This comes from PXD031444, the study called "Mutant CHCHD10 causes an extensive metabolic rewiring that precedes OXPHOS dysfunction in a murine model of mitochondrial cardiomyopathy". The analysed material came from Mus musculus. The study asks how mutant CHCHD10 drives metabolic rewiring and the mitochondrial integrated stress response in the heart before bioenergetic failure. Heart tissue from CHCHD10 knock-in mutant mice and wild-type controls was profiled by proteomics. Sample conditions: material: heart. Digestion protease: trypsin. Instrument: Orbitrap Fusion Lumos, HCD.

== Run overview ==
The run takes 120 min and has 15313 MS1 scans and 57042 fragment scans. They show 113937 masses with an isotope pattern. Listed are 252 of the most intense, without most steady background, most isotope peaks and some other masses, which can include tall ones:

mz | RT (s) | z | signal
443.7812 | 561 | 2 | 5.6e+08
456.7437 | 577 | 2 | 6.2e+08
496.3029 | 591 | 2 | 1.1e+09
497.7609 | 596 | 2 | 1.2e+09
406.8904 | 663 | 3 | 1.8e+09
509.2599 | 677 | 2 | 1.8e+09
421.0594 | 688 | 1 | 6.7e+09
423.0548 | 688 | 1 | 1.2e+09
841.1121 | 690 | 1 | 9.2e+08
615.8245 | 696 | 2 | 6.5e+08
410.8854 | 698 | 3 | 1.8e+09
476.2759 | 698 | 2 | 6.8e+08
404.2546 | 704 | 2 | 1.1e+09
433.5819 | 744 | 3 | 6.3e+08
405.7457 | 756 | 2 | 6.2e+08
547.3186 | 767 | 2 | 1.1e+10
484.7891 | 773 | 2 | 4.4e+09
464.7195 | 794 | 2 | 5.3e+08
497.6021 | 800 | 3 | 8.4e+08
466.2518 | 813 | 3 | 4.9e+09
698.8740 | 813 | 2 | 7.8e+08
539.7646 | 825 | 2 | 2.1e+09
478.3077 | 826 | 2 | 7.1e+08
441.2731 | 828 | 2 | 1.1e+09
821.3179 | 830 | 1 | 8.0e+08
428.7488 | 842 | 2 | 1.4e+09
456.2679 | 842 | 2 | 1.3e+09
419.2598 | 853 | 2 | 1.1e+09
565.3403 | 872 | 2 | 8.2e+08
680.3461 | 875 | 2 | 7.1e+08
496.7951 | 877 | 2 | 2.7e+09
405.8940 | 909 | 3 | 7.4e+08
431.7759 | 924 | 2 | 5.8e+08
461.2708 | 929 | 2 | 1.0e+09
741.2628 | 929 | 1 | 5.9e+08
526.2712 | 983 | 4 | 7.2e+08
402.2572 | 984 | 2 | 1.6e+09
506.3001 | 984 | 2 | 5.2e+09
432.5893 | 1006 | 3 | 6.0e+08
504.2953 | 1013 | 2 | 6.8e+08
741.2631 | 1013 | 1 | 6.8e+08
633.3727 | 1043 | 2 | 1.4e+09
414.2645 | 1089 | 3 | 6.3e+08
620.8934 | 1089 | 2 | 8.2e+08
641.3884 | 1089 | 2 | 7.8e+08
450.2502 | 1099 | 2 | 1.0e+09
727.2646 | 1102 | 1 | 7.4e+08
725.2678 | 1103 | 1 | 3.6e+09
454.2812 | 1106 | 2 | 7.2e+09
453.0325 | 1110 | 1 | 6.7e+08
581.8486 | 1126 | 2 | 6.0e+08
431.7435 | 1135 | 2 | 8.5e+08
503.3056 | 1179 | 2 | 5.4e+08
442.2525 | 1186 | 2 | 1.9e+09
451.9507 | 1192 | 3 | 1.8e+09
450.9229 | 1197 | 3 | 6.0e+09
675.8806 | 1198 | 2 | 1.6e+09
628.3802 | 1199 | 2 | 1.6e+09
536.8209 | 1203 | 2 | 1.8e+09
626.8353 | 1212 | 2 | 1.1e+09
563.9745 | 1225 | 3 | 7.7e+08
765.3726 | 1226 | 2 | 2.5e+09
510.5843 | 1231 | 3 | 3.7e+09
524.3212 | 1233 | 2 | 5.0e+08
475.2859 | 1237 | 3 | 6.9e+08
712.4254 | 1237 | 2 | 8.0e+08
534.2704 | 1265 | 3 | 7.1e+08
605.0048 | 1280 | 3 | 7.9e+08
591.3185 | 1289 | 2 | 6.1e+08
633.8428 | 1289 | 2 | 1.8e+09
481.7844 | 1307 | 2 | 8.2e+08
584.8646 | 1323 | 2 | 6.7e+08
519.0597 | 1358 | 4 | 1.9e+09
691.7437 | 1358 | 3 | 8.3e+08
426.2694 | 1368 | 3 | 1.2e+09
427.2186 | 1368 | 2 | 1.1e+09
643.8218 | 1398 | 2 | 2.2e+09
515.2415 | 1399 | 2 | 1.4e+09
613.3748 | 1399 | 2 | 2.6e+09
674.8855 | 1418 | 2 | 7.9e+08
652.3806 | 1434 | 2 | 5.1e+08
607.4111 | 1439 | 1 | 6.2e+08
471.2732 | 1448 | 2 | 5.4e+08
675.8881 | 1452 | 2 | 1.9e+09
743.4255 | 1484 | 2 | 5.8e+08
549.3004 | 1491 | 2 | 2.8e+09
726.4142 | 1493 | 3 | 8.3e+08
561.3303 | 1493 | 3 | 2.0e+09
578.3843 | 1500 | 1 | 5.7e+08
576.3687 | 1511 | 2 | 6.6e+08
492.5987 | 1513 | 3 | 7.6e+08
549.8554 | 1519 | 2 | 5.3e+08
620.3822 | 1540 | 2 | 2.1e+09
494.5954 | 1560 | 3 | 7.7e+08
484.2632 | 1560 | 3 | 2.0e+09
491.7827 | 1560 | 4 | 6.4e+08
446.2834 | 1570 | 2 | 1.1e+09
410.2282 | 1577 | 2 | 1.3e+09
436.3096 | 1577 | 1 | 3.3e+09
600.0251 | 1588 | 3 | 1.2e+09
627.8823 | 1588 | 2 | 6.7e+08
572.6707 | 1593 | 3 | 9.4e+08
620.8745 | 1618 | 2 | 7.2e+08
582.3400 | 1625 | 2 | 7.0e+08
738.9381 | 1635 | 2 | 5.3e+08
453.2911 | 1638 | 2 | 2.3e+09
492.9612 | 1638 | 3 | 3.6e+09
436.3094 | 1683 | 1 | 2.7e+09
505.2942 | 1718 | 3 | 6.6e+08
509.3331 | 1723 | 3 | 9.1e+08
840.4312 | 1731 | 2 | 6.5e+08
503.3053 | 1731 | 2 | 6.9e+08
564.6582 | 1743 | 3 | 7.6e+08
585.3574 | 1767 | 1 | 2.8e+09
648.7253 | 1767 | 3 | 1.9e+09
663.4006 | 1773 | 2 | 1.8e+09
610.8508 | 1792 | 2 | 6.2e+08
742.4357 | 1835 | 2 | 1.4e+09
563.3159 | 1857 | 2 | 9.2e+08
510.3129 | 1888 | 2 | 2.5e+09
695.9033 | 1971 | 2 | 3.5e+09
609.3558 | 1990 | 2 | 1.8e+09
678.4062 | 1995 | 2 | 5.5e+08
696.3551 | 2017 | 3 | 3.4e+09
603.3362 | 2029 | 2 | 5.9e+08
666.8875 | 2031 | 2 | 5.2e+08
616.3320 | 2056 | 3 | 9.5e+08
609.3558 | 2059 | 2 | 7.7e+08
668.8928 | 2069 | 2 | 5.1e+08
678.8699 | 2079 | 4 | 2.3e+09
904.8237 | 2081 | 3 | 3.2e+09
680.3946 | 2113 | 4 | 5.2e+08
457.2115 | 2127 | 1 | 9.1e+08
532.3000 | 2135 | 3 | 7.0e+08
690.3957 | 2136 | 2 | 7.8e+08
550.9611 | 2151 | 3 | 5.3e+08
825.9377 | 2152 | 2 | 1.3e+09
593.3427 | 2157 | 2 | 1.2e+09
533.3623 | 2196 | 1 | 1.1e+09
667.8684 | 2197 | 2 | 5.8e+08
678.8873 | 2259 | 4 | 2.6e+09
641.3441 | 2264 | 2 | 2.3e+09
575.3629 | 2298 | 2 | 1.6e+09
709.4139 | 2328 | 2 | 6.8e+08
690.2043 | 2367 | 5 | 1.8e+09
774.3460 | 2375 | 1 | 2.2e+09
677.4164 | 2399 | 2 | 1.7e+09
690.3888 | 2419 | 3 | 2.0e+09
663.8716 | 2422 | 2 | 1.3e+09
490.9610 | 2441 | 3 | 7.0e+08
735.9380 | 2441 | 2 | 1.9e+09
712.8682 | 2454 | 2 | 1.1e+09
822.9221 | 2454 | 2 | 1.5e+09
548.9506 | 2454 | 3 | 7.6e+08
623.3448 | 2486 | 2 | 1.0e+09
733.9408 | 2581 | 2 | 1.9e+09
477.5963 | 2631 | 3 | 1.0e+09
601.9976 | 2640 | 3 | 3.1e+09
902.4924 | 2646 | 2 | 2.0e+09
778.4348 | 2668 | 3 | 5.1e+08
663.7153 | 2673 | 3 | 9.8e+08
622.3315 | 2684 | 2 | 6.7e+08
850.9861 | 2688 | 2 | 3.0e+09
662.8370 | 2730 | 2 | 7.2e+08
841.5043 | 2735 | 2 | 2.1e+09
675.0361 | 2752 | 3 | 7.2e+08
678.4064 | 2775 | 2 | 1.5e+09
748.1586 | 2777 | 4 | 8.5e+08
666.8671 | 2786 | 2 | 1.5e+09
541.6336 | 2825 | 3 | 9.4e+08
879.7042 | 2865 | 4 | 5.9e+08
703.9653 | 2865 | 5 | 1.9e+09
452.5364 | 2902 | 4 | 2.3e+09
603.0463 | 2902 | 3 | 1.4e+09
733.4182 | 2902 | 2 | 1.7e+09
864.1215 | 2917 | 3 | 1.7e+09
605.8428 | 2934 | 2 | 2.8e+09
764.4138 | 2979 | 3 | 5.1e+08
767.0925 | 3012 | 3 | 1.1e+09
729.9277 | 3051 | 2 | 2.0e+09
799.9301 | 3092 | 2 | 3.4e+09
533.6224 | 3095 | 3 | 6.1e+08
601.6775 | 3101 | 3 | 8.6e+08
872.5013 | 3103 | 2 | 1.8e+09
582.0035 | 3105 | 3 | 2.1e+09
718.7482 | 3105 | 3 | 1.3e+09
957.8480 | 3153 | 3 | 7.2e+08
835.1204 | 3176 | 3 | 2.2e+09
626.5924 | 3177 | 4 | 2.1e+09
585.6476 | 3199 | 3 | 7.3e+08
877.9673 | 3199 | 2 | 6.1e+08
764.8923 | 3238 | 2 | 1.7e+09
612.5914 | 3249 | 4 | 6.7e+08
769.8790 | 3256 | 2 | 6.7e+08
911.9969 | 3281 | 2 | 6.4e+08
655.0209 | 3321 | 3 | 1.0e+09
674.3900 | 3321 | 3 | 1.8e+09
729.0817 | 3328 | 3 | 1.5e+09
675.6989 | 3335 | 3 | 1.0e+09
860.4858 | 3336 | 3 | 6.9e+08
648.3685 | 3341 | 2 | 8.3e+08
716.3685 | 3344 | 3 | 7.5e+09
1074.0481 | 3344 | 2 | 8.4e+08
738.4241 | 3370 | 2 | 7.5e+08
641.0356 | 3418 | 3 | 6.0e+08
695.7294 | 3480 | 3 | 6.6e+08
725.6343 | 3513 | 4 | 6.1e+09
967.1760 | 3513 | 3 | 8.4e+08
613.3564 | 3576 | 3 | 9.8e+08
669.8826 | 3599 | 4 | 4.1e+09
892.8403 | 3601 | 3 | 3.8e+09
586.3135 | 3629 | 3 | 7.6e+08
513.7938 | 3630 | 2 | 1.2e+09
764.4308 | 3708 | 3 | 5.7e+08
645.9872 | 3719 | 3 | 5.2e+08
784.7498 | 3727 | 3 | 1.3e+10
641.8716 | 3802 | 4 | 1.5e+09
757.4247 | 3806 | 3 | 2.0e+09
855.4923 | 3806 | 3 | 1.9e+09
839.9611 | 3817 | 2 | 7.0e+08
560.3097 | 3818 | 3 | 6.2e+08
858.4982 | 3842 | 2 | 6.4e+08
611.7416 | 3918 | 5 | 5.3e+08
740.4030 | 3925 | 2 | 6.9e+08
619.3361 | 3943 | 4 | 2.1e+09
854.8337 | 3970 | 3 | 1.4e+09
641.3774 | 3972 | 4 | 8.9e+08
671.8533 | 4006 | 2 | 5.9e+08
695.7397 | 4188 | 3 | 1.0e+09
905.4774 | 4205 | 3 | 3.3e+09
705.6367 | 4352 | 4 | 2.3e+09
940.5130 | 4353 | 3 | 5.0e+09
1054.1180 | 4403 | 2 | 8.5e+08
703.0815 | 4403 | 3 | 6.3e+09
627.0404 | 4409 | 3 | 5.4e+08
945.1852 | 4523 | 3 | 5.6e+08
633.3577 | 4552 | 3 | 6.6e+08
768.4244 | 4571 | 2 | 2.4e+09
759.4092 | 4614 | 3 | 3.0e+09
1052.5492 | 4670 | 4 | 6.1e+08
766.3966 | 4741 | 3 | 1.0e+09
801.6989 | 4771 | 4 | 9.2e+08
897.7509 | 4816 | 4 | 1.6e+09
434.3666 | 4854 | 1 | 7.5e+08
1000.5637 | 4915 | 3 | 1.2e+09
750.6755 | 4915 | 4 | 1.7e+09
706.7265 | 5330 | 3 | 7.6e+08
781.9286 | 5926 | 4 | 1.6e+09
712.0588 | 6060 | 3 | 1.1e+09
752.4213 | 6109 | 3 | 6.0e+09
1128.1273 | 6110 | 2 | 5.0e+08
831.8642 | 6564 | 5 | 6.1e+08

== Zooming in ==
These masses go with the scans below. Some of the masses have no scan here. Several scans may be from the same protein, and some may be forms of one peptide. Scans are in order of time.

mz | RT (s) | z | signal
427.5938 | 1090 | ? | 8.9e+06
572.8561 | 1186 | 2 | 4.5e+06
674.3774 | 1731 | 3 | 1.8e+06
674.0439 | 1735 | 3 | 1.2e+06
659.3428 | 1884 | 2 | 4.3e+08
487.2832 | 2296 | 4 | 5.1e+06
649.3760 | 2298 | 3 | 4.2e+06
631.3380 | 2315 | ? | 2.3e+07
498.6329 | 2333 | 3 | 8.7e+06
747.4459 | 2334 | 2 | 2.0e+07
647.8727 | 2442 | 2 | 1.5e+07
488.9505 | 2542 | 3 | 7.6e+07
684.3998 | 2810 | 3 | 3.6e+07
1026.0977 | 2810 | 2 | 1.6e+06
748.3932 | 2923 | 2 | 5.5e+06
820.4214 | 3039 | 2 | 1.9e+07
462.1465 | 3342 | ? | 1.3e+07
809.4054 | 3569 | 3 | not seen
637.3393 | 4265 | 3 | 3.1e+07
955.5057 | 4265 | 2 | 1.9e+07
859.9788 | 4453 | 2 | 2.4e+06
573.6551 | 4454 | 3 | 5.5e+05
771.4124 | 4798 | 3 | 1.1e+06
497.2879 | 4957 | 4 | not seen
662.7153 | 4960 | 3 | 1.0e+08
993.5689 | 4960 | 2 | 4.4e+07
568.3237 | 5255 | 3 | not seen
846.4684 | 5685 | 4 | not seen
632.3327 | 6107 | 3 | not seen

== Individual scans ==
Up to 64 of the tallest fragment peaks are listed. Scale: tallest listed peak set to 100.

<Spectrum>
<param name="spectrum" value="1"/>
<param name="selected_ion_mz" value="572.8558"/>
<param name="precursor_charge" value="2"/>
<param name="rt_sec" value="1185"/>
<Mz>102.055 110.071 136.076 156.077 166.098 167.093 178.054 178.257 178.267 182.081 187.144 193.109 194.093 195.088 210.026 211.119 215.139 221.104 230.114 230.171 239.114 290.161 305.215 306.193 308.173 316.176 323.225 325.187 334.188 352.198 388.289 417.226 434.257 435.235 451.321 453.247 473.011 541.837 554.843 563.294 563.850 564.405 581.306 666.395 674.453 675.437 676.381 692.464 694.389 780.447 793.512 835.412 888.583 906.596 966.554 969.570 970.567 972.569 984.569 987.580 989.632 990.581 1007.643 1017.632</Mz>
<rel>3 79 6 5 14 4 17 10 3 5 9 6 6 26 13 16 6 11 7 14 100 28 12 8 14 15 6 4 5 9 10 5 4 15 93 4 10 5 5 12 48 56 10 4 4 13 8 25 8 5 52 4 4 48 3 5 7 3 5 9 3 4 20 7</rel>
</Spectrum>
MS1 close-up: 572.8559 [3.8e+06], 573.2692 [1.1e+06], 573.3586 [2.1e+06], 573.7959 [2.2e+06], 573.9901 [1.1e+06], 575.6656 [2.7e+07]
ID: HTLTQIK[TMTpro]
Confidence in the match: 99%
From: T-complex protein 1 subunit zeta (Cct6a, P80317)
Interpreted peaks:
451.321 y(1)
564.405 y(2)
692.464 y(3)
793.512 y(4)
906.596 y(5)
1007.643 y(6)
239.114 b(2)
352.198 b(3)
453.247 b(4)
581.306 b(5)
694.389 b(6)
674.453 y(3)-H2O
675.437 y(3)-NH3
888.583 y(5)-H2O
989.632 y(6)-H2O
221.104 b(2)-H2O
334.188 b(3)-H2O
435.235 b(4)-H2O
563.294 b(5)-H2O
676.381 b(6)-H2O
211.119 a(2)
666.395 a(6)
563.850 prec-H2O++
187.144 int(TL-CO)
215.139 int(TL)
230.114 int(TQ)
110.071 imm(H)
305.215 tag ion

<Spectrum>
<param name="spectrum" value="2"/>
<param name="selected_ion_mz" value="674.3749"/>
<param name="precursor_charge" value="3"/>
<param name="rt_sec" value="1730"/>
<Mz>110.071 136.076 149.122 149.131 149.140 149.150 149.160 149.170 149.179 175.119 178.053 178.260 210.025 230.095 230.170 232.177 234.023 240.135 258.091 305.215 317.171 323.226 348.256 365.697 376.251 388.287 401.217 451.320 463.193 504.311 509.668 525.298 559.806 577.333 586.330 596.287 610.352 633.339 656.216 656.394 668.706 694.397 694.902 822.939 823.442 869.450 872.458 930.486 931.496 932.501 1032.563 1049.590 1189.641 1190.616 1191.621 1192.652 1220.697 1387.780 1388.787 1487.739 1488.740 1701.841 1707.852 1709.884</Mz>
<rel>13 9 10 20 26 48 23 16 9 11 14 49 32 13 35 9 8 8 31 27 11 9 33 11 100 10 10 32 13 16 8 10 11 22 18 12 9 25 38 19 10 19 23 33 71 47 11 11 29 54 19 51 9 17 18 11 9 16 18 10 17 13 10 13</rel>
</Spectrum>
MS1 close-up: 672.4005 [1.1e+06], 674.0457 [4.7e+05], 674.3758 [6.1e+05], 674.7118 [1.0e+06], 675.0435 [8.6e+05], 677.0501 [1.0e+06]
ID: [TMTpro]-APC[Carbamidomethyl]PAAVPSEERK[TMTpro] with an M+1 precursor
Confidence in the match: 90%
From: Phosphopantothenoylcysteine decarboxylase (Ppcdc, Q8BZB2)
Interpreted peaks:
451.320 y(1)
1049.590 y(6)
525.298 y(6)++
610.352 y(8)++
1387.780 y(10)
694.397 y(10)++
822.939 y(12)++
376.251 b(1)
633.339 b(3)
872.458 b(6)
1032.563 y(6)-NH3
348.256 a(1)
240.135 int(PAA)
596.287 int(PC[Carbamidomethyl]PAAV)
305.215 tag ion
694.902 y(10)++ isotope
823.442 y(12)++ isotope
1388.787 y(10) isotope

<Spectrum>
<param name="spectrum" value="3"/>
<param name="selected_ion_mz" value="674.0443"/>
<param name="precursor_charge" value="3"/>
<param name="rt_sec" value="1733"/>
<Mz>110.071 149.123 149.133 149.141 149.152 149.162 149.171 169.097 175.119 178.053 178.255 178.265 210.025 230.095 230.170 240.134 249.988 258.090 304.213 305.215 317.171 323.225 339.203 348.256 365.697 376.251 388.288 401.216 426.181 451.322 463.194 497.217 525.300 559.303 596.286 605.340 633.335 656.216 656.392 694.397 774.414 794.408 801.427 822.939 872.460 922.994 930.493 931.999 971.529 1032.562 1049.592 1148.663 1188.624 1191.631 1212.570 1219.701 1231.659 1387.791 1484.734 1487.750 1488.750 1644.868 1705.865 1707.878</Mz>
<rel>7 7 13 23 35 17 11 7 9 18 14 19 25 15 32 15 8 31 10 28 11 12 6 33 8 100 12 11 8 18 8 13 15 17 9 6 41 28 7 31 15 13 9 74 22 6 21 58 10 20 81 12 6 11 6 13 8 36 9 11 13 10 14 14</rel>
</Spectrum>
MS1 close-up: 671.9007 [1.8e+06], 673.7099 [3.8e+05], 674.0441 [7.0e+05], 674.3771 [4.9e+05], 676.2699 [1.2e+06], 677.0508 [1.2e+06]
ID: [TMTpro]-APC[Carbamidomethyl]PAAVPSEERK[TMTpro]
Confidence in the match: 99%
From: Phosphopantothenoylcysteine decarboxylase (Ppcdc, Q8BZB2)
Interpreted peaks:
451.322 y(1)
304.213 y(2)++
1049.592 y(6)
525.300 y(6)++
1148.663 y(7)
1219.701 y(8)
1387.791 y(10)
694.397 y(10)++
774.414 y(11)++
1644.868 y(12)
822.939 y(12)++
376.251 b(1)
633.335 b(3)
801.427 b(5)
872.460 b(6)
971.529 b(7)
1032.562 y(6)-NH3
348.256 a(1)
605.340 a(3)
169.097 int(PA)
230.095 int(PC[Carbamidomethyl]-CO)
240.134 int(PAA)
258.090 int(PC[Carbamidomethyl])
339.203 int(PAAV)
426.181 int(PC[Carbamidomethyl]PA)
497.217 int(PC[Carbamidomethyl]PAA)
596.286 int(PC[Carbamidomethyl]PAAV)
305.215 tag ion

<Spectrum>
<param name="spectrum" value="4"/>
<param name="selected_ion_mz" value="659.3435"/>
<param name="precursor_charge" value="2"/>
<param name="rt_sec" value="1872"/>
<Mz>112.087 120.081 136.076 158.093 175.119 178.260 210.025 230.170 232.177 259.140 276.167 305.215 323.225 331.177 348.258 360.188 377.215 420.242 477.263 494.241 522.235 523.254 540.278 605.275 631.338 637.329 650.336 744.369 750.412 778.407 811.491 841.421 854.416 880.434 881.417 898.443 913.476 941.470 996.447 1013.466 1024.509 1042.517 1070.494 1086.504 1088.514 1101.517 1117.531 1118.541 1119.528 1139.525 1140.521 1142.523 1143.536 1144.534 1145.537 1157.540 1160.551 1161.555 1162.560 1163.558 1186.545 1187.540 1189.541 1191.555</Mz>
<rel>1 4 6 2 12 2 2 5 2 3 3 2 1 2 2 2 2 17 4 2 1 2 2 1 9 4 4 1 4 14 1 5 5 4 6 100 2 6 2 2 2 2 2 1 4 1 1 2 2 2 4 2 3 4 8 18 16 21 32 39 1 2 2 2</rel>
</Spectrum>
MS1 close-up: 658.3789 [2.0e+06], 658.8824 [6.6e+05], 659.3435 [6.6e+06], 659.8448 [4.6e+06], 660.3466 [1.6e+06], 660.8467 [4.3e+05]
ID: [TMTpro]-DGPGFYTTR
Confidence in the match: 99%
From: Trifunctional enzyme subunit alpha, mitochondrial (Hadha, Q8BMS1)
Interpreted peaks:
175.119 y(1)
276.167 y(2)
377.215 y(3)
540.278 y(4)
744.369 y(6)
841.421 y(7)
898.443 y(8)
420.242 b(1)
477.263 b(2)
631.338 b(4)
778.407 b(5)
941.470 b(6)
1042.517 b(7)
158.093 y(1)-NH3
259.140 y(2)-NH3
360.188 y(3)-NH3
523.254 y(4)-NH3
880.434 y(8)-H2O
881.417 y(8)-NH3
1024.509 b(7)-H2O
750.412 a(5)
913.476 a(6)
650.336 prec-H2O++
112.087 imm(R-NH3)
120.081 imm(F)
136.076 imm(Y)
305.215 tag ion

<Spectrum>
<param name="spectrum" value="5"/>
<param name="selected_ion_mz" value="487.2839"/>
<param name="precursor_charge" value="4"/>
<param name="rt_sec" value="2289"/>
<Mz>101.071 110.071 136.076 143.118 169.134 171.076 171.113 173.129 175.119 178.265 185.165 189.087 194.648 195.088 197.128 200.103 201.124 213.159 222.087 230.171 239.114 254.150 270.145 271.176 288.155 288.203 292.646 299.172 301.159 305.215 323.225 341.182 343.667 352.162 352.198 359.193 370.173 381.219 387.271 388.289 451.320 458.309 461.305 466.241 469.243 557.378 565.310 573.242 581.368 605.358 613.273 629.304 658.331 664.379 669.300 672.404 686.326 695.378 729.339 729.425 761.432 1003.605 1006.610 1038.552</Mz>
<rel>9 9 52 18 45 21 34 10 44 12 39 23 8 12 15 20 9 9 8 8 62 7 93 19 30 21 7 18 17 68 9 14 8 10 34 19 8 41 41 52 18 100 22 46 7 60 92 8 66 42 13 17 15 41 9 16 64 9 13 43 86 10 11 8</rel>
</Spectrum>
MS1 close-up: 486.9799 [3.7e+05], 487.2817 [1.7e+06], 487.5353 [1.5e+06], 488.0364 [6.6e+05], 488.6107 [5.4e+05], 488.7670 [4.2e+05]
ID: THINYGVK[TMTpro]GDVAVIR
Confidence in the match: 99%
From: Trifunctional enzyme subunit alpha, mitochondrial (Hadha, Q8BMS1)
Interpreted peaks:
175.119 y(1)
288.203 y(2)
387.271 y(3)
458.309 y(4)
557.378 y(5)
672.404 y(6)
729.425 y(7)
581.368 y(8)++
239.114 b(2)
352.198 b(3)
466.241 b(4)
629.304 b(5)
686.326 b(6)
343.667 b(6)++
695.378 b(10)++
271.176 y(2)-NH3
669.300 b(6)-NH3
658.331 a(6)
605.358 int(K[TMTpro]GD)
110.071 imm(H)
136.076 imm(Y)
305.215 tag ion

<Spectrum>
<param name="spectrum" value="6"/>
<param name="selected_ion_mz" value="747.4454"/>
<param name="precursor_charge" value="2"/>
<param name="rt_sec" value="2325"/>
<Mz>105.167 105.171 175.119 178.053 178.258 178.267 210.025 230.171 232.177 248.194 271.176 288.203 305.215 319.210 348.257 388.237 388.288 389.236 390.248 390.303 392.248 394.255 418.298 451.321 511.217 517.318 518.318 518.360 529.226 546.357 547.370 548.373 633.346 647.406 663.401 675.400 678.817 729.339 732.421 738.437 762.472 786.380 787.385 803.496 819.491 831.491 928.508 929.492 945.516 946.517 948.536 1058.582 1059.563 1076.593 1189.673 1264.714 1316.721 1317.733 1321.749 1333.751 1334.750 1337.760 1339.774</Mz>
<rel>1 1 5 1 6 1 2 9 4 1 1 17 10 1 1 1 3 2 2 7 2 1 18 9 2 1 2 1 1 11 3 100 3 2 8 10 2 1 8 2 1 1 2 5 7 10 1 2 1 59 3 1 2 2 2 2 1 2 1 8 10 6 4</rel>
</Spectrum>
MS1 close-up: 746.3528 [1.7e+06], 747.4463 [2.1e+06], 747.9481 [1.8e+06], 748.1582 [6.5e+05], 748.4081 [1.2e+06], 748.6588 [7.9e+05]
ID: [TMTpro]-LQEGVDPK[TMTpro]
Confidence in the match: 99%
From: Trifunctional enzyme subunit alpha, mitochondrial (Hadha, Q8BMS1)
Interpreted peaks:
451.321 y(1)
548.373 y(2)
663.401 y(3)
762.472 y(4)
819.491 y(5)
948.536 y(6)
1076.593 y(7)
418.298 b(1)
546.357 b(2)
675.400 b(3)
732.421 b(4)
831.491 b(5)
946.517 b(6)
1058.582 y(7)-H2O
1059.563 y(7)-NH3
928.508 b(6)-H2O
929.492 b(6)-NH3
390.303 a(1)
518.360 a(2)
647.406 a(3)
803.496 a(5)
738.437 prec-H2O++
305.215 tag ion

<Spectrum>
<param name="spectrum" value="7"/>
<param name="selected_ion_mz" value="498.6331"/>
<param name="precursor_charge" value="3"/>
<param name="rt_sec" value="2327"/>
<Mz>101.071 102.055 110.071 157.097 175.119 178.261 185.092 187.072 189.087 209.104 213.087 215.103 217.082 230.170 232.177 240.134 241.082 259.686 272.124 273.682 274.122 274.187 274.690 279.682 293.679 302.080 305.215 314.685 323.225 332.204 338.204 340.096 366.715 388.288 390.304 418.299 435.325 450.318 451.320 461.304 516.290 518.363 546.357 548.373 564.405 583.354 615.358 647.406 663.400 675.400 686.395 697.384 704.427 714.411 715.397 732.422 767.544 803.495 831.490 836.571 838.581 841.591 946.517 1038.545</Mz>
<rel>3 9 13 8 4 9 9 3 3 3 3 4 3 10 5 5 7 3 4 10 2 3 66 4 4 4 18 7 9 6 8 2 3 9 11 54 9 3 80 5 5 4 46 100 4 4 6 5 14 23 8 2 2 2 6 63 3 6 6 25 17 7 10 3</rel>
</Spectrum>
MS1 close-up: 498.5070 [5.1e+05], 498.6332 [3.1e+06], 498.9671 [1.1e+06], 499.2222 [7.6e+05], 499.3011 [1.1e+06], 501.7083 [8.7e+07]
The same neutral mass as scan 6, in a different charge state and at about the same time. Recurring here: scan 6's b(2), b(3), b(4), b(5), b(6), y(1), y(2) and y(3).
ID: [TMTpro]-LQEGVDPK[TMTpro]
Confidence in the match: 99%
From: Trifunctional enzyme subunit alpha, mitochondrial (Hadha, Q8BMS1)
Interpreted peaks:
451.320 y(1)
548.373 y(2)
274.690 y(2)++
663.400 y(3)
332.204 y(3)++
418.299 b(1)
546.357 b(2)
675.400 b(3)
732.422 b(4)
831.490 b(5)
946.517 b(6)
714.411 b(4)-H2O
715.397 b(4)-NH3
390.304 a(1)
518.363 a(2)
647.406 a(3)
704.427 a(4)
803.495 a(5)
157.097 int(GV)
185.092 int(DP-CO)
187.072 int(EG)
213.087 int(DP)
215.103 int(VD)
272.124 int(GVD)
101.071 imm(Q)
102.055 imm(E)
305.215 tag ion

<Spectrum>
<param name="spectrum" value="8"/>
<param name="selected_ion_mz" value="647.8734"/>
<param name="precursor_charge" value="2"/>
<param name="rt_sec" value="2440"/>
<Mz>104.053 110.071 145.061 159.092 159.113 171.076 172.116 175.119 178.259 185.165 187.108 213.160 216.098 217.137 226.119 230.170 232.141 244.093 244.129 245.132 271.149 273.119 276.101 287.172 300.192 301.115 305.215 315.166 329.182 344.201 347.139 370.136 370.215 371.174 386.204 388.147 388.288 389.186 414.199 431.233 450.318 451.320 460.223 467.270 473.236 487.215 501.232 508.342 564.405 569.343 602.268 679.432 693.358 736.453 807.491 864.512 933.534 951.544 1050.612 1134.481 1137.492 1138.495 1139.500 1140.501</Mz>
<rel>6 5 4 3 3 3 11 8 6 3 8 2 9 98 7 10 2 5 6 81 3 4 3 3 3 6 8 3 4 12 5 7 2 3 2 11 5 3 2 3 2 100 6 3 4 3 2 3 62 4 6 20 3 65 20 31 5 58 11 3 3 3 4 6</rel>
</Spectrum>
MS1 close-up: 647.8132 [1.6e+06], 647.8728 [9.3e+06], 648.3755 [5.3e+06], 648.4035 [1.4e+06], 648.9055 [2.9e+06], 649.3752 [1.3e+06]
ID: MLVSGAGDIK[TMTpro]
Confidence in the match: 99%
From: T-complex protein 1 subunit zeta (Cct6a, P80317) (or a close relative)
Interpreted peaks:
451.320 y(1)
564.405 y(2)
679.432 y(3)
736.453 y(4)
807.491 y(5)
864.512 y(6)
951.544 y(7)
1050.612 y(8)
245.132 b(2)
344.201 b(3)
431.233 b(4)
933.534 y(7)-H2O
467.270 y(7)-H2O++
217.137 a(2)
145.061 int(SG)
159.113 int(VS-CO)
185.165 int(LV-CO)
187.108 int(VS)
213.160 int(LV)
216.098 int(SGA)
226.119 int(VSG-H2O)
244.093 int(AGD)
244.129 int(VSG)
273.119 int(SGAG)
300.192 int(LVS)
301.115 int(GAGD)
315.166 int(VSGA)
104.053 imm(M)
305.215 tag ion

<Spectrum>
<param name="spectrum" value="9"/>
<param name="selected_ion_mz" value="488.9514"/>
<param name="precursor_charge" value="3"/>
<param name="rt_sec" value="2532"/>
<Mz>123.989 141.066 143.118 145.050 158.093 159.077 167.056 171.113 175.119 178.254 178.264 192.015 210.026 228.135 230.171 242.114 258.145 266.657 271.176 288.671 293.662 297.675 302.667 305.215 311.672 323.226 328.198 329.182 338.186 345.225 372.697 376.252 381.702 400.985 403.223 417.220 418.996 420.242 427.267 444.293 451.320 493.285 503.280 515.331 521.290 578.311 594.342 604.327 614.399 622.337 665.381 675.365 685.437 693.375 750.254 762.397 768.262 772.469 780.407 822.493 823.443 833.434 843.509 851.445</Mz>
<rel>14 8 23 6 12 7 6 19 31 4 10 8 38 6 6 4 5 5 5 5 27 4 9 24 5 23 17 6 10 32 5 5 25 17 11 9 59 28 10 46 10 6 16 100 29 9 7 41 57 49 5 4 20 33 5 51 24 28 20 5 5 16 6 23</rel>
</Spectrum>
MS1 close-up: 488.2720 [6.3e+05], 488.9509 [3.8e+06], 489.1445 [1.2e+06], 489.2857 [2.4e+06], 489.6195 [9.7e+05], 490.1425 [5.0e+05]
ID: [TMTpro]-DTTASAVAVGLR
Confidence in the match: 99%
From: Trifunctional enzyme subunit alpha, mitochondrial (Hadha, Q8BMS1)
Interpreted peaks:
175.119 y(1)
345.225 y(3)
444.293 y(4)
515.331 y(5)
614.399 y(6)
685.437 y(7)
772.469 y(8)
843.509 y(9)
420.242 b(1)
521.290 b(2)
622.337 b(3)
693.375 b(4)
780.407 b(5)
851.445 b(6)
158.093 y(1)-NH3
271.176 y(2)-NH3
328.198 y(3)-NH3
427.267 y(4)-NH3
503.280 b(2)-H2O
604.327 b(3)-H2O
675.365 b(4)-H2O
762.397 b(5)-H2O
833.434 b(6)-H2O
594.342 a(3)
665.381 a(4)
141.066 int(AS-H2O)
143.118 int(AV-CO)
159.077 int(AS)
171.113 int(AV)
228.135 int(AVG)
258.145 int(SAV)
329.182 int(ASAV)
305.215 tag ion

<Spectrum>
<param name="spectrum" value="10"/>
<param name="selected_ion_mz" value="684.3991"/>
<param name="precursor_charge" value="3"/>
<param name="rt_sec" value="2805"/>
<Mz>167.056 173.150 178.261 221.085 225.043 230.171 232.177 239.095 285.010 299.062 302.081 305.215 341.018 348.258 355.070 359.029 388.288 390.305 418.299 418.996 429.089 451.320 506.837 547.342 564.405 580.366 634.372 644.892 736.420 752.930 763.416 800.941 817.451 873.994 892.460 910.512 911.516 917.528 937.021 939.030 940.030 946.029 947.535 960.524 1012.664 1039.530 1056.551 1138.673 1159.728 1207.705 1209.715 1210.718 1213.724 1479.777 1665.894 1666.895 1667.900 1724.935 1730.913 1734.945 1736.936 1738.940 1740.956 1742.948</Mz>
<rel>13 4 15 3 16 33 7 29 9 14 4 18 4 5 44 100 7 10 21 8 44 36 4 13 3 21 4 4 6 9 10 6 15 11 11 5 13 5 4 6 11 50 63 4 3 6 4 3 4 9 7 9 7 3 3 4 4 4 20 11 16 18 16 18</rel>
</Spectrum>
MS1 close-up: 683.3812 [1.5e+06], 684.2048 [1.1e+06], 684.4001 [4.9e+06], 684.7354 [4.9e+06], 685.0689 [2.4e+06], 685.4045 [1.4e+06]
ID: [TMTpro]-IESEEFK[TMTpro]EK[TMTpro]
Confidence in the match: 99%
From: BolA-like protein 3 (Bola3, Q8CEI1)
Interpreted peaks:
451.320 y(1)
580.366 y(2)
1012.664 y(3)
506.837 y(3)++
1159.728 y(4)
644.892 y(5)++
752.930 y(7)++
817.451 y(8)++
418.299 b(1)
547.342 b(2)
634.372 b(3)
763.416 b(4)
892.460 b(5)
1039.530 b(6)
736.420 b(7)++
800.941 b(8)++
390.305 a(1)
305.215 tag ion

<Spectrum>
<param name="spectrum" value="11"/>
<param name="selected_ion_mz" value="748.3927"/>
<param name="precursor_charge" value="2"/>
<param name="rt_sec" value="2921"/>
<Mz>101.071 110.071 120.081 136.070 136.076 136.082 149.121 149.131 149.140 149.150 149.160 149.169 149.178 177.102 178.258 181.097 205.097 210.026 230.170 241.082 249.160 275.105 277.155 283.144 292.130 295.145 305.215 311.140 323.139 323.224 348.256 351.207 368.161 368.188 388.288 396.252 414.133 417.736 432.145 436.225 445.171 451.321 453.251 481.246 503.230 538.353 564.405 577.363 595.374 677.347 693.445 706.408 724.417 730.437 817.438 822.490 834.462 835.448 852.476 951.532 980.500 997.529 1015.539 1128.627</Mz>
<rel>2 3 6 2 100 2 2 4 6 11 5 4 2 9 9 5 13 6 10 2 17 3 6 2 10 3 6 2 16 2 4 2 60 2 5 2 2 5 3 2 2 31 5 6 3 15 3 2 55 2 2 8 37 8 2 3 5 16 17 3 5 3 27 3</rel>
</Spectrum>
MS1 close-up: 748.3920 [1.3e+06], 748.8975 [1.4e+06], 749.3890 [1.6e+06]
ID: GFYIYQEGSK[TMTpro]
Confidence in the match: 99%
From: Trifunctional enzyme subunit alpha, mitochondrial (Hadha, Q8BMS1)
Interpreted peaks:
451.321 y(1)
538.353 y(2)
595.374 y(3)
724.417 y(4)
852.476 y(5)
1015.539 y(6)
1128.627 y(7)
205.097 b(2)
368.161 b(3)
481.246 b(4)
577.363 y(3)-H2O
706.408 y(4)-H2O
834.462 y(5)-H2O
835.448 y(5)-NH3
417.736 y(5)-H2O++
997.529 y(6)-H2O
177.102 a(2)
453.251 a(4)
249.160 int(YI-CO)
277.155 int(YI)
283.144 int(FY-CO)
292.130 int(YQ)
311.140 int(FY)
101.071 imm(Q)
120.081 imm(F)
136.076 imm(Y)
305.215 tag ion

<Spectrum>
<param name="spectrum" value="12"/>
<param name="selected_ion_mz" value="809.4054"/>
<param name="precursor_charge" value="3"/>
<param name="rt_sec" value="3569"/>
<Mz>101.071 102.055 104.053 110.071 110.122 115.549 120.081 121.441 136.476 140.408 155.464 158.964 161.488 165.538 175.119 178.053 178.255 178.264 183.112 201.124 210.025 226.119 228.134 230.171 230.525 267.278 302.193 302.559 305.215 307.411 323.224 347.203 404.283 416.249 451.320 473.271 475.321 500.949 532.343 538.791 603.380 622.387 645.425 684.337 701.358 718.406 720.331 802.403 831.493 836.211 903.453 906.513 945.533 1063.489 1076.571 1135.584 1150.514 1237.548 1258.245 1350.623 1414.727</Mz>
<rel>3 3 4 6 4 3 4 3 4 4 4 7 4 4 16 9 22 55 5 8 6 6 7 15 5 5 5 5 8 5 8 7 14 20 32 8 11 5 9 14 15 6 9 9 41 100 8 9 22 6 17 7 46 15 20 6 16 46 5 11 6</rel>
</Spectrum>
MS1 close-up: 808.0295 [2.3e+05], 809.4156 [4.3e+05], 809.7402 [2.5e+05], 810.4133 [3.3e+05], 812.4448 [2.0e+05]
ID: [TMTpro]-VAGADINMLSSC[Carbamidomethyl]TTPQEATR
Confidence in the match: 99%
From: Trifunctional enzyme subunit alpha, mitochondrial (Hadha, Q8BMS1)
Interpreted peaks:
175.119 y(1)
347.203 y(3)
701.358 y(6)
802.403 y(7)
903.453 y(8)
1063.489 y(9)
1150.514 y(10)
1237.548 y(11)
1350.623 y(12)
404.283 b(1)
475.321 b(2)
532.343 b(3)
603.380 b(4)
718.406 b(5)
831.493 b(6)
945.533 b(7)
1076.571 b(8)
684.337 y(6)-NH3
183.112 int(LS-H2O)
201.124 int(LS)
226.119 int(PQ)
228.134 int(IN)
101.071 imm(Q)
102.055 imm(E)
104.053 imm(M)
305.215 tag ion

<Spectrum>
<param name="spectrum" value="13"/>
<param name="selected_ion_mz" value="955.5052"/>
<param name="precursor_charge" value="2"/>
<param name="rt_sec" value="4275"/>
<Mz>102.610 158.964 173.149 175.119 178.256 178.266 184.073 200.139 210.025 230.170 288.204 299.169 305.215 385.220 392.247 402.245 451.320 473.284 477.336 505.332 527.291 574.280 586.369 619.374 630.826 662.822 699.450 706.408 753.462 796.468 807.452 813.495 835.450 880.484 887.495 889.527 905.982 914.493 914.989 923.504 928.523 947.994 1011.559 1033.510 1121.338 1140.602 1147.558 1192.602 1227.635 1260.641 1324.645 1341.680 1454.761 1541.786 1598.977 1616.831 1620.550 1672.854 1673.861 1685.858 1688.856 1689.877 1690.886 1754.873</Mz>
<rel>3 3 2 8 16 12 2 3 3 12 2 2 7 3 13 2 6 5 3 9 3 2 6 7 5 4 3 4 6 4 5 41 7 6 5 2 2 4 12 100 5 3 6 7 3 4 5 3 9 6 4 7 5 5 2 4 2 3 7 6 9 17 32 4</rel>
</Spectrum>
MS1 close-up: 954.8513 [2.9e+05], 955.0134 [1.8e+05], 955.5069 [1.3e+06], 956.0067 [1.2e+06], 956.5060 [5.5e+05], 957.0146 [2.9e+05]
ID: [TMTpro]-SLNSEM[Oxidation]DNILANLR
Confidence in the match: 99%
From: Trifunctional enzyme subunit alpha, mitochondrial (Hadha, Q8BMS1)
Interpreted peaks:
175.119 y(1)
288.204 y(2)
402.245 y(3)
473.284 y(4)
586.369 y(5)
699.450 y(6)
813.495 y(7)
928.523 y(8)
392.247 b(1)
505.332 b(2)
619.374 b(3)
706.408 b(4)
835.450 b(5)
1324.645 b(9)
385.220 y(3)-NH3
796.468 y(7)-NH3
1011.559 y(9)-CH4SO
1140.602 y(10)-CH4SO
1227.635 y(11)-CH4SO
1341.680 y(12)-CH4SO
1454.761 y(13)-CH4SO
1033.510 b(7)-CH4SO
1147.558 b(8)-CH4SO
1260.641 b(9)-CH4SO
477.336 a(2)
807.452 a(5)
923.504 prec-CH4SO++
305.215 tag ion

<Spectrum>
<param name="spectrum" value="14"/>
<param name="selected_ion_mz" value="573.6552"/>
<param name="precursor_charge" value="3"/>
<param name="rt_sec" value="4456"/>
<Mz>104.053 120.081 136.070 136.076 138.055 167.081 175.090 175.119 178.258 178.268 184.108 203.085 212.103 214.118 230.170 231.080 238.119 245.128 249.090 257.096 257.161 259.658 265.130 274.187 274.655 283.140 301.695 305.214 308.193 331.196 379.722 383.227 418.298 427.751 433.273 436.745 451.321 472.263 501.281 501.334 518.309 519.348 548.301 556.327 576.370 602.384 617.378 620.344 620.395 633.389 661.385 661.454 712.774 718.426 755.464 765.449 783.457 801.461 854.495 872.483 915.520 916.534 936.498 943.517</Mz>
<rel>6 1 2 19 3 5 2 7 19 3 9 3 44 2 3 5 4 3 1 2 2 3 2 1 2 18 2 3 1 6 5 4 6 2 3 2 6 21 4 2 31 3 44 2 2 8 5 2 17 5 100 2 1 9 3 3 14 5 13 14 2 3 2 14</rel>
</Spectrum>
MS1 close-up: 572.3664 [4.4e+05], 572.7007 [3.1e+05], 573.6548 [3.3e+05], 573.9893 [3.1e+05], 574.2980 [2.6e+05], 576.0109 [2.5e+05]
ID: [TMTpro]-LTTYAM[Oxidation]TVPFVR
Confidence in the match: 99%
From: Trifunctional enzyme subunit alpha, mitochondrial (Hadha, Q8BMS1)
Interpreted peaks:
175.119 y(1)
274.187 y(2)
518.309 y(4)
259.658 y(4)++
617.378 y(5)
718.426 y(6)
936.498 y(8)
418.298 b(1)
519.348 b(2)
620.395 b(3)
783.457 b(4)
854.495 b(5)
257.161 y(2)-NH3
501.281 y(4)-NH3
801.461 y(7)-CH4SO
501.334 b(2)-H2O
602.384 b(3)-H2O
765.449 b(4)-H2O
755.464 a(4)
104.053 imm(M)
120.081 imm(F)
136.076 imm(Y)
305.214 tag ion

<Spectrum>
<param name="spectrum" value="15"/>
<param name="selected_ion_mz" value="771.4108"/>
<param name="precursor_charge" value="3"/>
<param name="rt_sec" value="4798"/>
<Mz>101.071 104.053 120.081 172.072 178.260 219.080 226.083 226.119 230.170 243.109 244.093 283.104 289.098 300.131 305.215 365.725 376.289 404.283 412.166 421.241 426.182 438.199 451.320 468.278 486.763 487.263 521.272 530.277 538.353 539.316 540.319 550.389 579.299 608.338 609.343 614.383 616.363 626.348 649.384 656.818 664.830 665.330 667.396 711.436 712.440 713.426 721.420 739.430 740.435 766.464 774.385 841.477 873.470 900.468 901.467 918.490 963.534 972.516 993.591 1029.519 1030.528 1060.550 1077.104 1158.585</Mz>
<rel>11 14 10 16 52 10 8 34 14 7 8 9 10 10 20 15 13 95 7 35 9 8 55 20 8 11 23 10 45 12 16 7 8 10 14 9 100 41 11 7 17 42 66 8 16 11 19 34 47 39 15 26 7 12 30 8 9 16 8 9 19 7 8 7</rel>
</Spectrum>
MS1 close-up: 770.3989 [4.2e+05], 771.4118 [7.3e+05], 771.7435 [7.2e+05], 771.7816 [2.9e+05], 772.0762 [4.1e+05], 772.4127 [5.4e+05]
ID: [TMTpro]-VPDPQMSMENLVESK[TMTpro]
Confidence in the match: 99%
From: Phosphatidylinositol 3-kinase catalytic subunit type 3 (Pik3c3, Q6PF93)
Interpreted peaks:
451.320 y(1)
538.353 y(2)
667.396 y(3)
766.464 y(4)
993.591 y(6)
404.283 b(1)
616.363 b(3)
841.477 b(5)
972.516 b(6)
649.384 y(3)-H2O
376.289 a(1)
438.199 int(PDPQ)
101.071 imm(Q)
104.053 imm(M)
305.215 tag ion

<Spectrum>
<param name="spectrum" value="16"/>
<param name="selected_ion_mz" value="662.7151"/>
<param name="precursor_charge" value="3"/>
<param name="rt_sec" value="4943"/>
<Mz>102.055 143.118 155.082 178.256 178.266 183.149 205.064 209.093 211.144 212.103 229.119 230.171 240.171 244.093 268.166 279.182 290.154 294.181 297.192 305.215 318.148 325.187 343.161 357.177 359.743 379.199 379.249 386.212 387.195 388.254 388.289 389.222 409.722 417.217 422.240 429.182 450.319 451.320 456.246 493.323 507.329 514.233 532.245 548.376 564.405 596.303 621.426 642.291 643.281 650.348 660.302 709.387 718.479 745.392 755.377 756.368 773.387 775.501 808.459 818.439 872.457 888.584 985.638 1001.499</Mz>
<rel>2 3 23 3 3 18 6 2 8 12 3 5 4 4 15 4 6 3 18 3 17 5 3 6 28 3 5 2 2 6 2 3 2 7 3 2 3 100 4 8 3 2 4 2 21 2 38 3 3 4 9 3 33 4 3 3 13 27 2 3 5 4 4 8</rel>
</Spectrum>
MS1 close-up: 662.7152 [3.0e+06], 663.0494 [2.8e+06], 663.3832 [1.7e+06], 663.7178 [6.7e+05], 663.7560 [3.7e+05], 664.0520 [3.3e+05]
ID: M[Oxidation]GLVDQLVEPLGPGIK[TMTpro]
Confidence in the match: 99%
From: Trifunctional enzyme subunit alpha, mitochondrial (Hadha, Q8BMS1)
Interpreted peaks:
451.320 y(1)
564.405 y(2)
621.426 y(3)
718.479 y(4)
359.743 y(4)++
775.501 y(5)
388.254 y(5)++
888.584 y(6)
985.638 y(7)
493.323 y(7)++
205.064 b(2)
318.148 b(3)
417.217 b(4)
532.245 b(5)
660.302 b(6)
773.387 b(7)
872.457 b(8)
1001.499 b(9)
514.233 b(5)-H2O
596.303 b(6)-CH4SO
642.291 b(6)-H2O
643.281 b(6)-NH3
709.387 b(7)-CH4SO
755.377 b(7)-H2O
808.459 b(8)-CH4SO
290.154 a(3)
389.222 a(4)
745.392 a(7)
155.082 int(GP)
183.149 int(PL-CO)
211.144 int(PL)
212.103 int(GPG)
229.119 int(VE)
244.093 int(DQ)
268.166 int(PLG)
325.187 int(LGPG)
343.161 int(VDQ)
357.177 int(DQL)
422.240 int(PLGPG)
456.246 int(LVDQ)
102.055 imm(E)
305.215 tag ion

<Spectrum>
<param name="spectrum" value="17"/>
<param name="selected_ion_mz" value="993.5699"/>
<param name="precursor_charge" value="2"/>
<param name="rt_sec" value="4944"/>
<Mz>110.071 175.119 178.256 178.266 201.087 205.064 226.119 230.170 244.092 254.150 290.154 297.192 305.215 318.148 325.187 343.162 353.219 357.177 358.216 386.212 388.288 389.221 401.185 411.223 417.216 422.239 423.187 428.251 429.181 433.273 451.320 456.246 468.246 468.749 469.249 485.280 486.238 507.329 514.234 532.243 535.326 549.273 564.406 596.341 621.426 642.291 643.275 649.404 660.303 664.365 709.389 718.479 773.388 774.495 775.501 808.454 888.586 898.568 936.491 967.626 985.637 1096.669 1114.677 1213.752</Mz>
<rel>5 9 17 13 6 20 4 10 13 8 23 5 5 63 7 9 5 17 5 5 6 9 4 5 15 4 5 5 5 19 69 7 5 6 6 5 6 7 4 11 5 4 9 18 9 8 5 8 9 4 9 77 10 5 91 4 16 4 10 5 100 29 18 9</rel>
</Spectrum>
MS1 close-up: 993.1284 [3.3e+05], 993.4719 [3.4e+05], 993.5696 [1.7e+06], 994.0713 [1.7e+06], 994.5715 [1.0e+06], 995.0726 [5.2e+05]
Same neutral mass as scan 16, at another charge and at about the same time. The peaks in common include that scan's b(7), y(1), y(2), y(3), y(4), y(5), y(6) and y(7).
ID: M[Oxidation]GLVDQLVEPLGPGIK[TMTpro]
Confidence in the match: 99%
From: Trifunctional enzyme subunit alpha, mitochondrial (Hadha, Q8BMS1)
Interpreted peaks:
451.320 y(1)
564.406 y(2)
621.426 y(3)
718.479 y(4)
775.501 y(5)
888.586 y(6)
985.637 y(7)
1114.677 y(8)
1213.752 y(9)
205.064 b(2)
318.148 b(3)
417.216 b(4)
532.243 b(5)
660.303 b(6)
773.388 b(7)
1096.669 y(8)-H2O
254.150 b(3)-CH4SO
353.219 b(4)-CH4SO
468.246 b(5)-CH4SO
514.234 b(5)-H2O
642.291 b(6)-H2O
643.275 b(6)-NH3
709.389 b(7)-CH4SO
808.454 b(8)-CH4SO
290.154 a(3)
389.221 a(4)
244.092 int(DQ)
325.187 int(LGPG)
343.162 int(VDQ)
357.177 int(DQL)
422.239 int(PLGPG)
456.246 int(LVDQ)
535.326 int(PLGPGI)
305.215 tag ion

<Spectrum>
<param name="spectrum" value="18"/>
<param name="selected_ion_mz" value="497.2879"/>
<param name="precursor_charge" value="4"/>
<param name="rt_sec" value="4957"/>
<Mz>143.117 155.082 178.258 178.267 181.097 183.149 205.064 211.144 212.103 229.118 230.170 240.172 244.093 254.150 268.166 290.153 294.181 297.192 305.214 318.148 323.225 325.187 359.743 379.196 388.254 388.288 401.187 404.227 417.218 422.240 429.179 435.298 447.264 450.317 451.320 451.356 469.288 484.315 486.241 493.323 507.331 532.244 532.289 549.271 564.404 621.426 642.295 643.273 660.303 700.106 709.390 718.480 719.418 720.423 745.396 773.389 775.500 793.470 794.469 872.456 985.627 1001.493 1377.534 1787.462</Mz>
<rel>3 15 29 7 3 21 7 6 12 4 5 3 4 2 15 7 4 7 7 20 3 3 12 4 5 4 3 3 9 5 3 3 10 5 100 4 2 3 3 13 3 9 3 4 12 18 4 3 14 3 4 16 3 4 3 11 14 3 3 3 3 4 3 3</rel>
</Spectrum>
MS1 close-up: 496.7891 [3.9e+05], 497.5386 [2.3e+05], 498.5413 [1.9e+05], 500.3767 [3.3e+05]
Same neutral mass as scan 16, at another charge and at about the same time. Shared peaks include that scan's y(1), y(2), y(3), y(4), y(4)++, y(5), y(5)++ and y(7)++.
ID: M[Oxidation]GLVDQLVEPLGPGIK[TMTpro]
Confidence in the match: 99%
From: Trifunctional enzyme subunit alpha, mitochondrial (Hadha, Q8BMS1)
Interpreted peaks:
451.320 y(1)
564.404 y(2)
621.426 y(3)
718.480 y(4)
359.743 y(4)++
775.500 y(5)
388.254 y(5)++
493.323 y(7)++
205.064 b(2)
318.148 b(3)
417.218 b(4)
532.244 b(5)
660.303 b(6)
773.389 b(7)
872.456 b(8)
1001.493 b(9)
254.150 b(3)-CH4SO
642.295 b(6)-H2O
643.273 b(6)-NH3
709.390 b(7)-CH4SO
290.153 a(3)
745.396 a(7)
155.082 int(GP)
183.149 int(PL-CO)
211.144 int(PL)
212.103 int(GPG)
229.118 int(VE)
244.093 int(DQ)
268.166 int(PLG)
325.187 int(LGPG)
422.240 int(PLGPG)
305.214 tag ion

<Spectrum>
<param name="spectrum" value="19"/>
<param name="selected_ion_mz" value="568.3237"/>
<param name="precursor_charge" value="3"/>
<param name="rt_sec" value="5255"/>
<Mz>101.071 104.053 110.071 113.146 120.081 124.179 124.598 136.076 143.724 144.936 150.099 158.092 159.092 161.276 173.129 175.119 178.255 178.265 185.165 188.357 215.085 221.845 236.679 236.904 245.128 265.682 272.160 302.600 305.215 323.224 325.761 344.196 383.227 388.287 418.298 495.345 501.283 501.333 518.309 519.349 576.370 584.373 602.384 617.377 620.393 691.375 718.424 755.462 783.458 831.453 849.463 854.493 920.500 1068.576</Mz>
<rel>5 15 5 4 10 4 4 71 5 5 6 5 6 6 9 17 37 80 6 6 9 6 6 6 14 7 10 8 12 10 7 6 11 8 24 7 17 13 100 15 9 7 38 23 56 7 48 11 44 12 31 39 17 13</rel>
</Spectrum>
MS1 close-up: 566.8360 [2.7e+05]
Relative to scan 14, this peptide measures about 15.99 Da lighter. Recurring here: scan 14's b(2), b(3), b(4), b(5), y(1), y(4), y(5) and y(6). Shifted by that mass: scan 14's y(8) to 920.500.
ID: [TMTpro]-LTTYAMTVPFVR
Confidence in the match: 99%
From: Trifunctional enzyme subunit alpha, mitochondrial (Hadha, Q8BMS1)
Interpreted peaks:
175.119 y(1)
518.309 y(4)
617.377 y(5)
718.424 y(6)
849.463 y(7)
920.500 y(8)
418.298 b(1)
519.349 b(2)
620.393 b(3)
783.458 b(4)
854.493 b(5)
158.092 y(1)-NH3
501.283 y(4)-NH3
831.453 y(7)-H2O
501.333 b(2)-H2O
602.384 b(3)-H2O
1068.576 b(7)-H2O
755.462 a(4)
245.128 int(PF)
344.196 int(VPF)
104.053 imm(M)
120.081 imm(F)
136.076 imm(Y)
305.215 tag ion

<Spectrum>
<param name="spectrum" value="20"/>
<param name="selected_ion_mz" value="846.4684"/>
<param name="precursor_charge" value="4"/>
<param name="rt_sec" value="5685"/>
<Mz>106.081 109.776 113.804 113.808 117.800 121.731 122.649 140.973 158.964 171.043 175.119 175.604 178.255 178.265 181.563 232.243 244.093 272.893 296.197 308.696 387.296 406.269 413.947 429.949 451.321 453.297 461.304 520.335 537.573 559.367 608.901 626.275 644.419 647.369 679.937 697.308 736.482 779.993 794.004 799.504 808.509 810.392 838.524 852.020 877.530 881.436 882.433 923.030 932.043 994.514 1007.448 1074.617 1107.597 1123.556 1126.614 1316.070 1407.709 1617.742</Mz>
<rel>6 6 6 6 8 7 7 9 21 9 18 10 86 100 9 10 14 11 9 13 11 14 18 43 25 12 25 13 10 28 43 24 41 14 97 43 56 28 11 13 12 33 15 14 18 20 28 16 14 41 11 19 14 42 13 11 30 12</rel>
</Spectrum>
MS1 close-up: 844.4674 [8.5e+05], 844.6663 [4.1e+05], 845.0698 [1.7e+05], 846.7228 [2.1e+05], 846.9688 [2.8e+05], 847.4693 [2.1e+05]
ID: [TMTpro]-SPK[TMTpro]PVVAAISGSC[Carbamidomethyl]LGGGLELAIAC[Carbamidomethyl]QYR
Confidence in the match: 99%
From: Trifunctional enzyme subunit alpha, mitochondrial (Hadha, Q8BMS1)
Interpreted peaks:
175.119 y(1)
626.275 y(4)
697.308 y(5)
810.392 y(6)
881.436 y(7)
994.514 y(8)
1123.556 y(9)
1407.709 y(13)
461.304 b(3)++
559.367 b(5)++
608.901 b(6)++
644.419 b(7)++
679.937 b(8)++
736.482 b(9)++
779.993 b(10)++
808.509 b(11)++
852.020 b(12)++
932.043 b(13)++
799.504 b(11)-H2O++
923.030 b(13)-H2O++
296.197 int(PVV)

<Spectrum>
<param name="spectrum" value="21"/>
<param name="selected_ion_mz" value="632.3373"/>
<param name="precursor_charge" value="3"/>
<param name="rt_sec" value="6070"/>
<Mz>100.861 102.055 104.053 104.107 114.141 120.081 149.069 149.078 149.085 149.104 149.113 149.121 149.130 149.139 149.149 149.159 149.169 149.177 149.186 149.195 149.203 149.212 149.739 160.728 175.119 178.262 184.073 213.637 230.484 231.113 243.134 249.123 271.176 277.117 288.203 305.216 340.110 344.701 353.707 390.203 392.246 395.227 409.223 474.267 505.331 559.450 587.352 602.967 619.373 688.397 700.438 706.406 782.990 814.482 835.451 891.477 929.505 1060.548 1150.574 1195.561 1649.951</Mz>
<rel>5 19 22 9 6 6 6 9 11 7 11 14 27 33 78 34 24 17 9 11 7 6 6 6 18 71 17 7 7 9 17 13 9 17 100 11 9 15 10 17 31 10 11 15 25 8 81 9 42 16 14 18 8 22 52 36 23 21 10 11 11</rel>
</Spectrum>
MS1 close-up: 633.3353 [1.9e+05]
Against scan 13, the neutral mass is about 15.01 Da lighter. Shared peaks include scan 13's b(1), b(2), b(3), b(4), b(5), y(1) and y(2).
ID: [TMTpro]-SLNSEMDNILAN[Deamidated]LR
Confidence in the match: 99%
From: Trifunctional enzyme subunit alpha, mitochondrial (Hadha, Q8BMS1)
Interpreted peaks:
175.119 y(1)
288.203 y(2)
474.267 y(4)
587.352 y(5)
700.438 y(6)
814.482 y(7)
929.505 y(8)
1060.548 y(9)
392.246 b(1)
505.331 b(2)
619.373 b(3)
706.406 b(4)
835.451 b(5)
1195.561 b(8)
271.176 y(2)-NH3
688.397 b(4)-H2O
102.055 imm(E)
104.053 imm(M)
305.216 tag ion

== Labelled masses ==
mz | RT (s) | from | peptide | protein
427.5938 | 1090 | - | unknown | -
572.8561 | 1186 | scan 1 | HTLTQIK[TMTpro] | Cct6a
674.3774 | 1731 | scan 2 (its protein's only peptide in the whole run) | [TMTpro]-APC[Carbamidomethyl]PAAVPSEERK[TMTpro] with an M+1 precursor | Ppcdc (rests on one peptide)
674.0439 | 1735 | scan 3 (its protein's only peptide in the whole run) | [TMTpro]-APC[Carbamidomethyl]PAAVPSEERK[TMTpro] | Ppcdc (rests on one peptide)
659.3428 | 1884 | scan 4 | [TMTpro]-DGPGFYTTR | Hadha
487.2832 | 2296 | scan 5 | THINYGVK[TMTpro]GDVAVIR | Hadha
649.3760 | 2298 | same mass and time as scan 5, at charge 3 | THINYGVK[TMTpro]GDVAVIR | Hadha
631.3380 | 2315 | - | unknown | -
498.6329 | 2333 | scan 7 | [TMTpro]-LQEGVDPK[TMTpro] | Hadha
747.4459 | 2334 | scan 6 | [TMTpro]-LQEGVDPK[TMTpro] | Hadha
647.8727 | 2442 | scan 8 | MLVSGAGDIK[TMTpro] | Cct6a (or a close relative)
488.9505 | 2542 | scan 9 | [TMTpro]-DTTASAVAVGLR | Hadha
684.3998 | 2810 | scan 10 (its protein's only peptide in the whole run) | [TMTpro]-IESEEFK[TMTpro]EK[TMTpro] | Bola3 (rests on one peptide)
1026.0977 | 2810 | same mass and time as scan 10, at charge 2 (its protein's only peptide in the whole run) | [TMTpro]-IESEEFK[TMTpro]EK[TMTpro] | Bola3 (rests on one peptide)
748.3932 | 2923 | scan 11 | GFYIYQEGSK[TMTpro] | Hadha
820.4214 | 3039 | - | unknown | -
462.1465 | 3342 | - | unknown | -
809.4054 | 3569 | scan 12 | [TMTpro]-VAGADINMLSSC[Carbamidomethyl]TTPQEATR | Hadha
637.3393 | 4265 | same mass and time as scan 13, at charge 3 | [TMTpro]-SLNSEM[Oxidation]DNILANLR | Hadha
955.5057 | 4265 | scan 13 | [TMTpro]-SLNSEM[Oxidation]DNILANLR | Hadha
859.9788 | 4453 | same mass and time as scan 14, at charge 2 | [TMTpro]-LTTYAM[Oxidation]TVPFVR | Hadha
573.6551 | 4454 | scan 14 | [TMTpro]-LTTYAM[Oxidation]TVPFVR | Hadha
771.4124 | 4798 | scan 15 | [TMTpro]-VPDPQMSMENLVESK[TMTpro] | Pik3c3
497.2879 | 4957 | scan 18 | M[Oxidation]GLVDQLVEPLGPGIK[TMTpro] | Hadha
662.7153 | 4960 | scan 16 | M[Oxidation]GLVDQLVEPLGPGIK[TMTpro] | Hadha
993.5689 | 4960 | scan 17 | M[Oxidation]GLVDQLVEPLGPGIK[TMTpro] | Hadha
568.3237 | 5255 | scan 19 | [TMTpro]-LTTYAMTVPFVR | Hadha
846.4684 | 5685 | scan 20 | [TMTpro]-SPK[TMTpro]PVVAAISGSC[Carbamidomethyl]LGGGLELAIAC[Carbamidomethyl]QYR | Hadha
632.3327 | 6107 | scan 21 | [TMTpro]-SLNSEMDNILAN[Deamidated]LR | Hadha

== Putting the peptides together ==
- Scans 1 and 8: 2 peptides of T-complex protein 1 subunit zeta (Cct6a, P80317). These scans cover residues 46-55 and 382-388 of its 531 residues. 1 of the peptides could also come from a close relative.
- Scans 4, 5, 6, 7, 9, 11, 12, 13, 14, 16, 17, 18, 19, 20 and 21: 10 peptides of Trifunctional enzyme subunit alpha, mitochondrial (Hadha, Q8BMS1). These scans cover residues 39-53, 99-118, 133-159, 215-230, 268-279, 520-531, 541-549, 562-569, 635-644 and 647-660 of its 763 residues.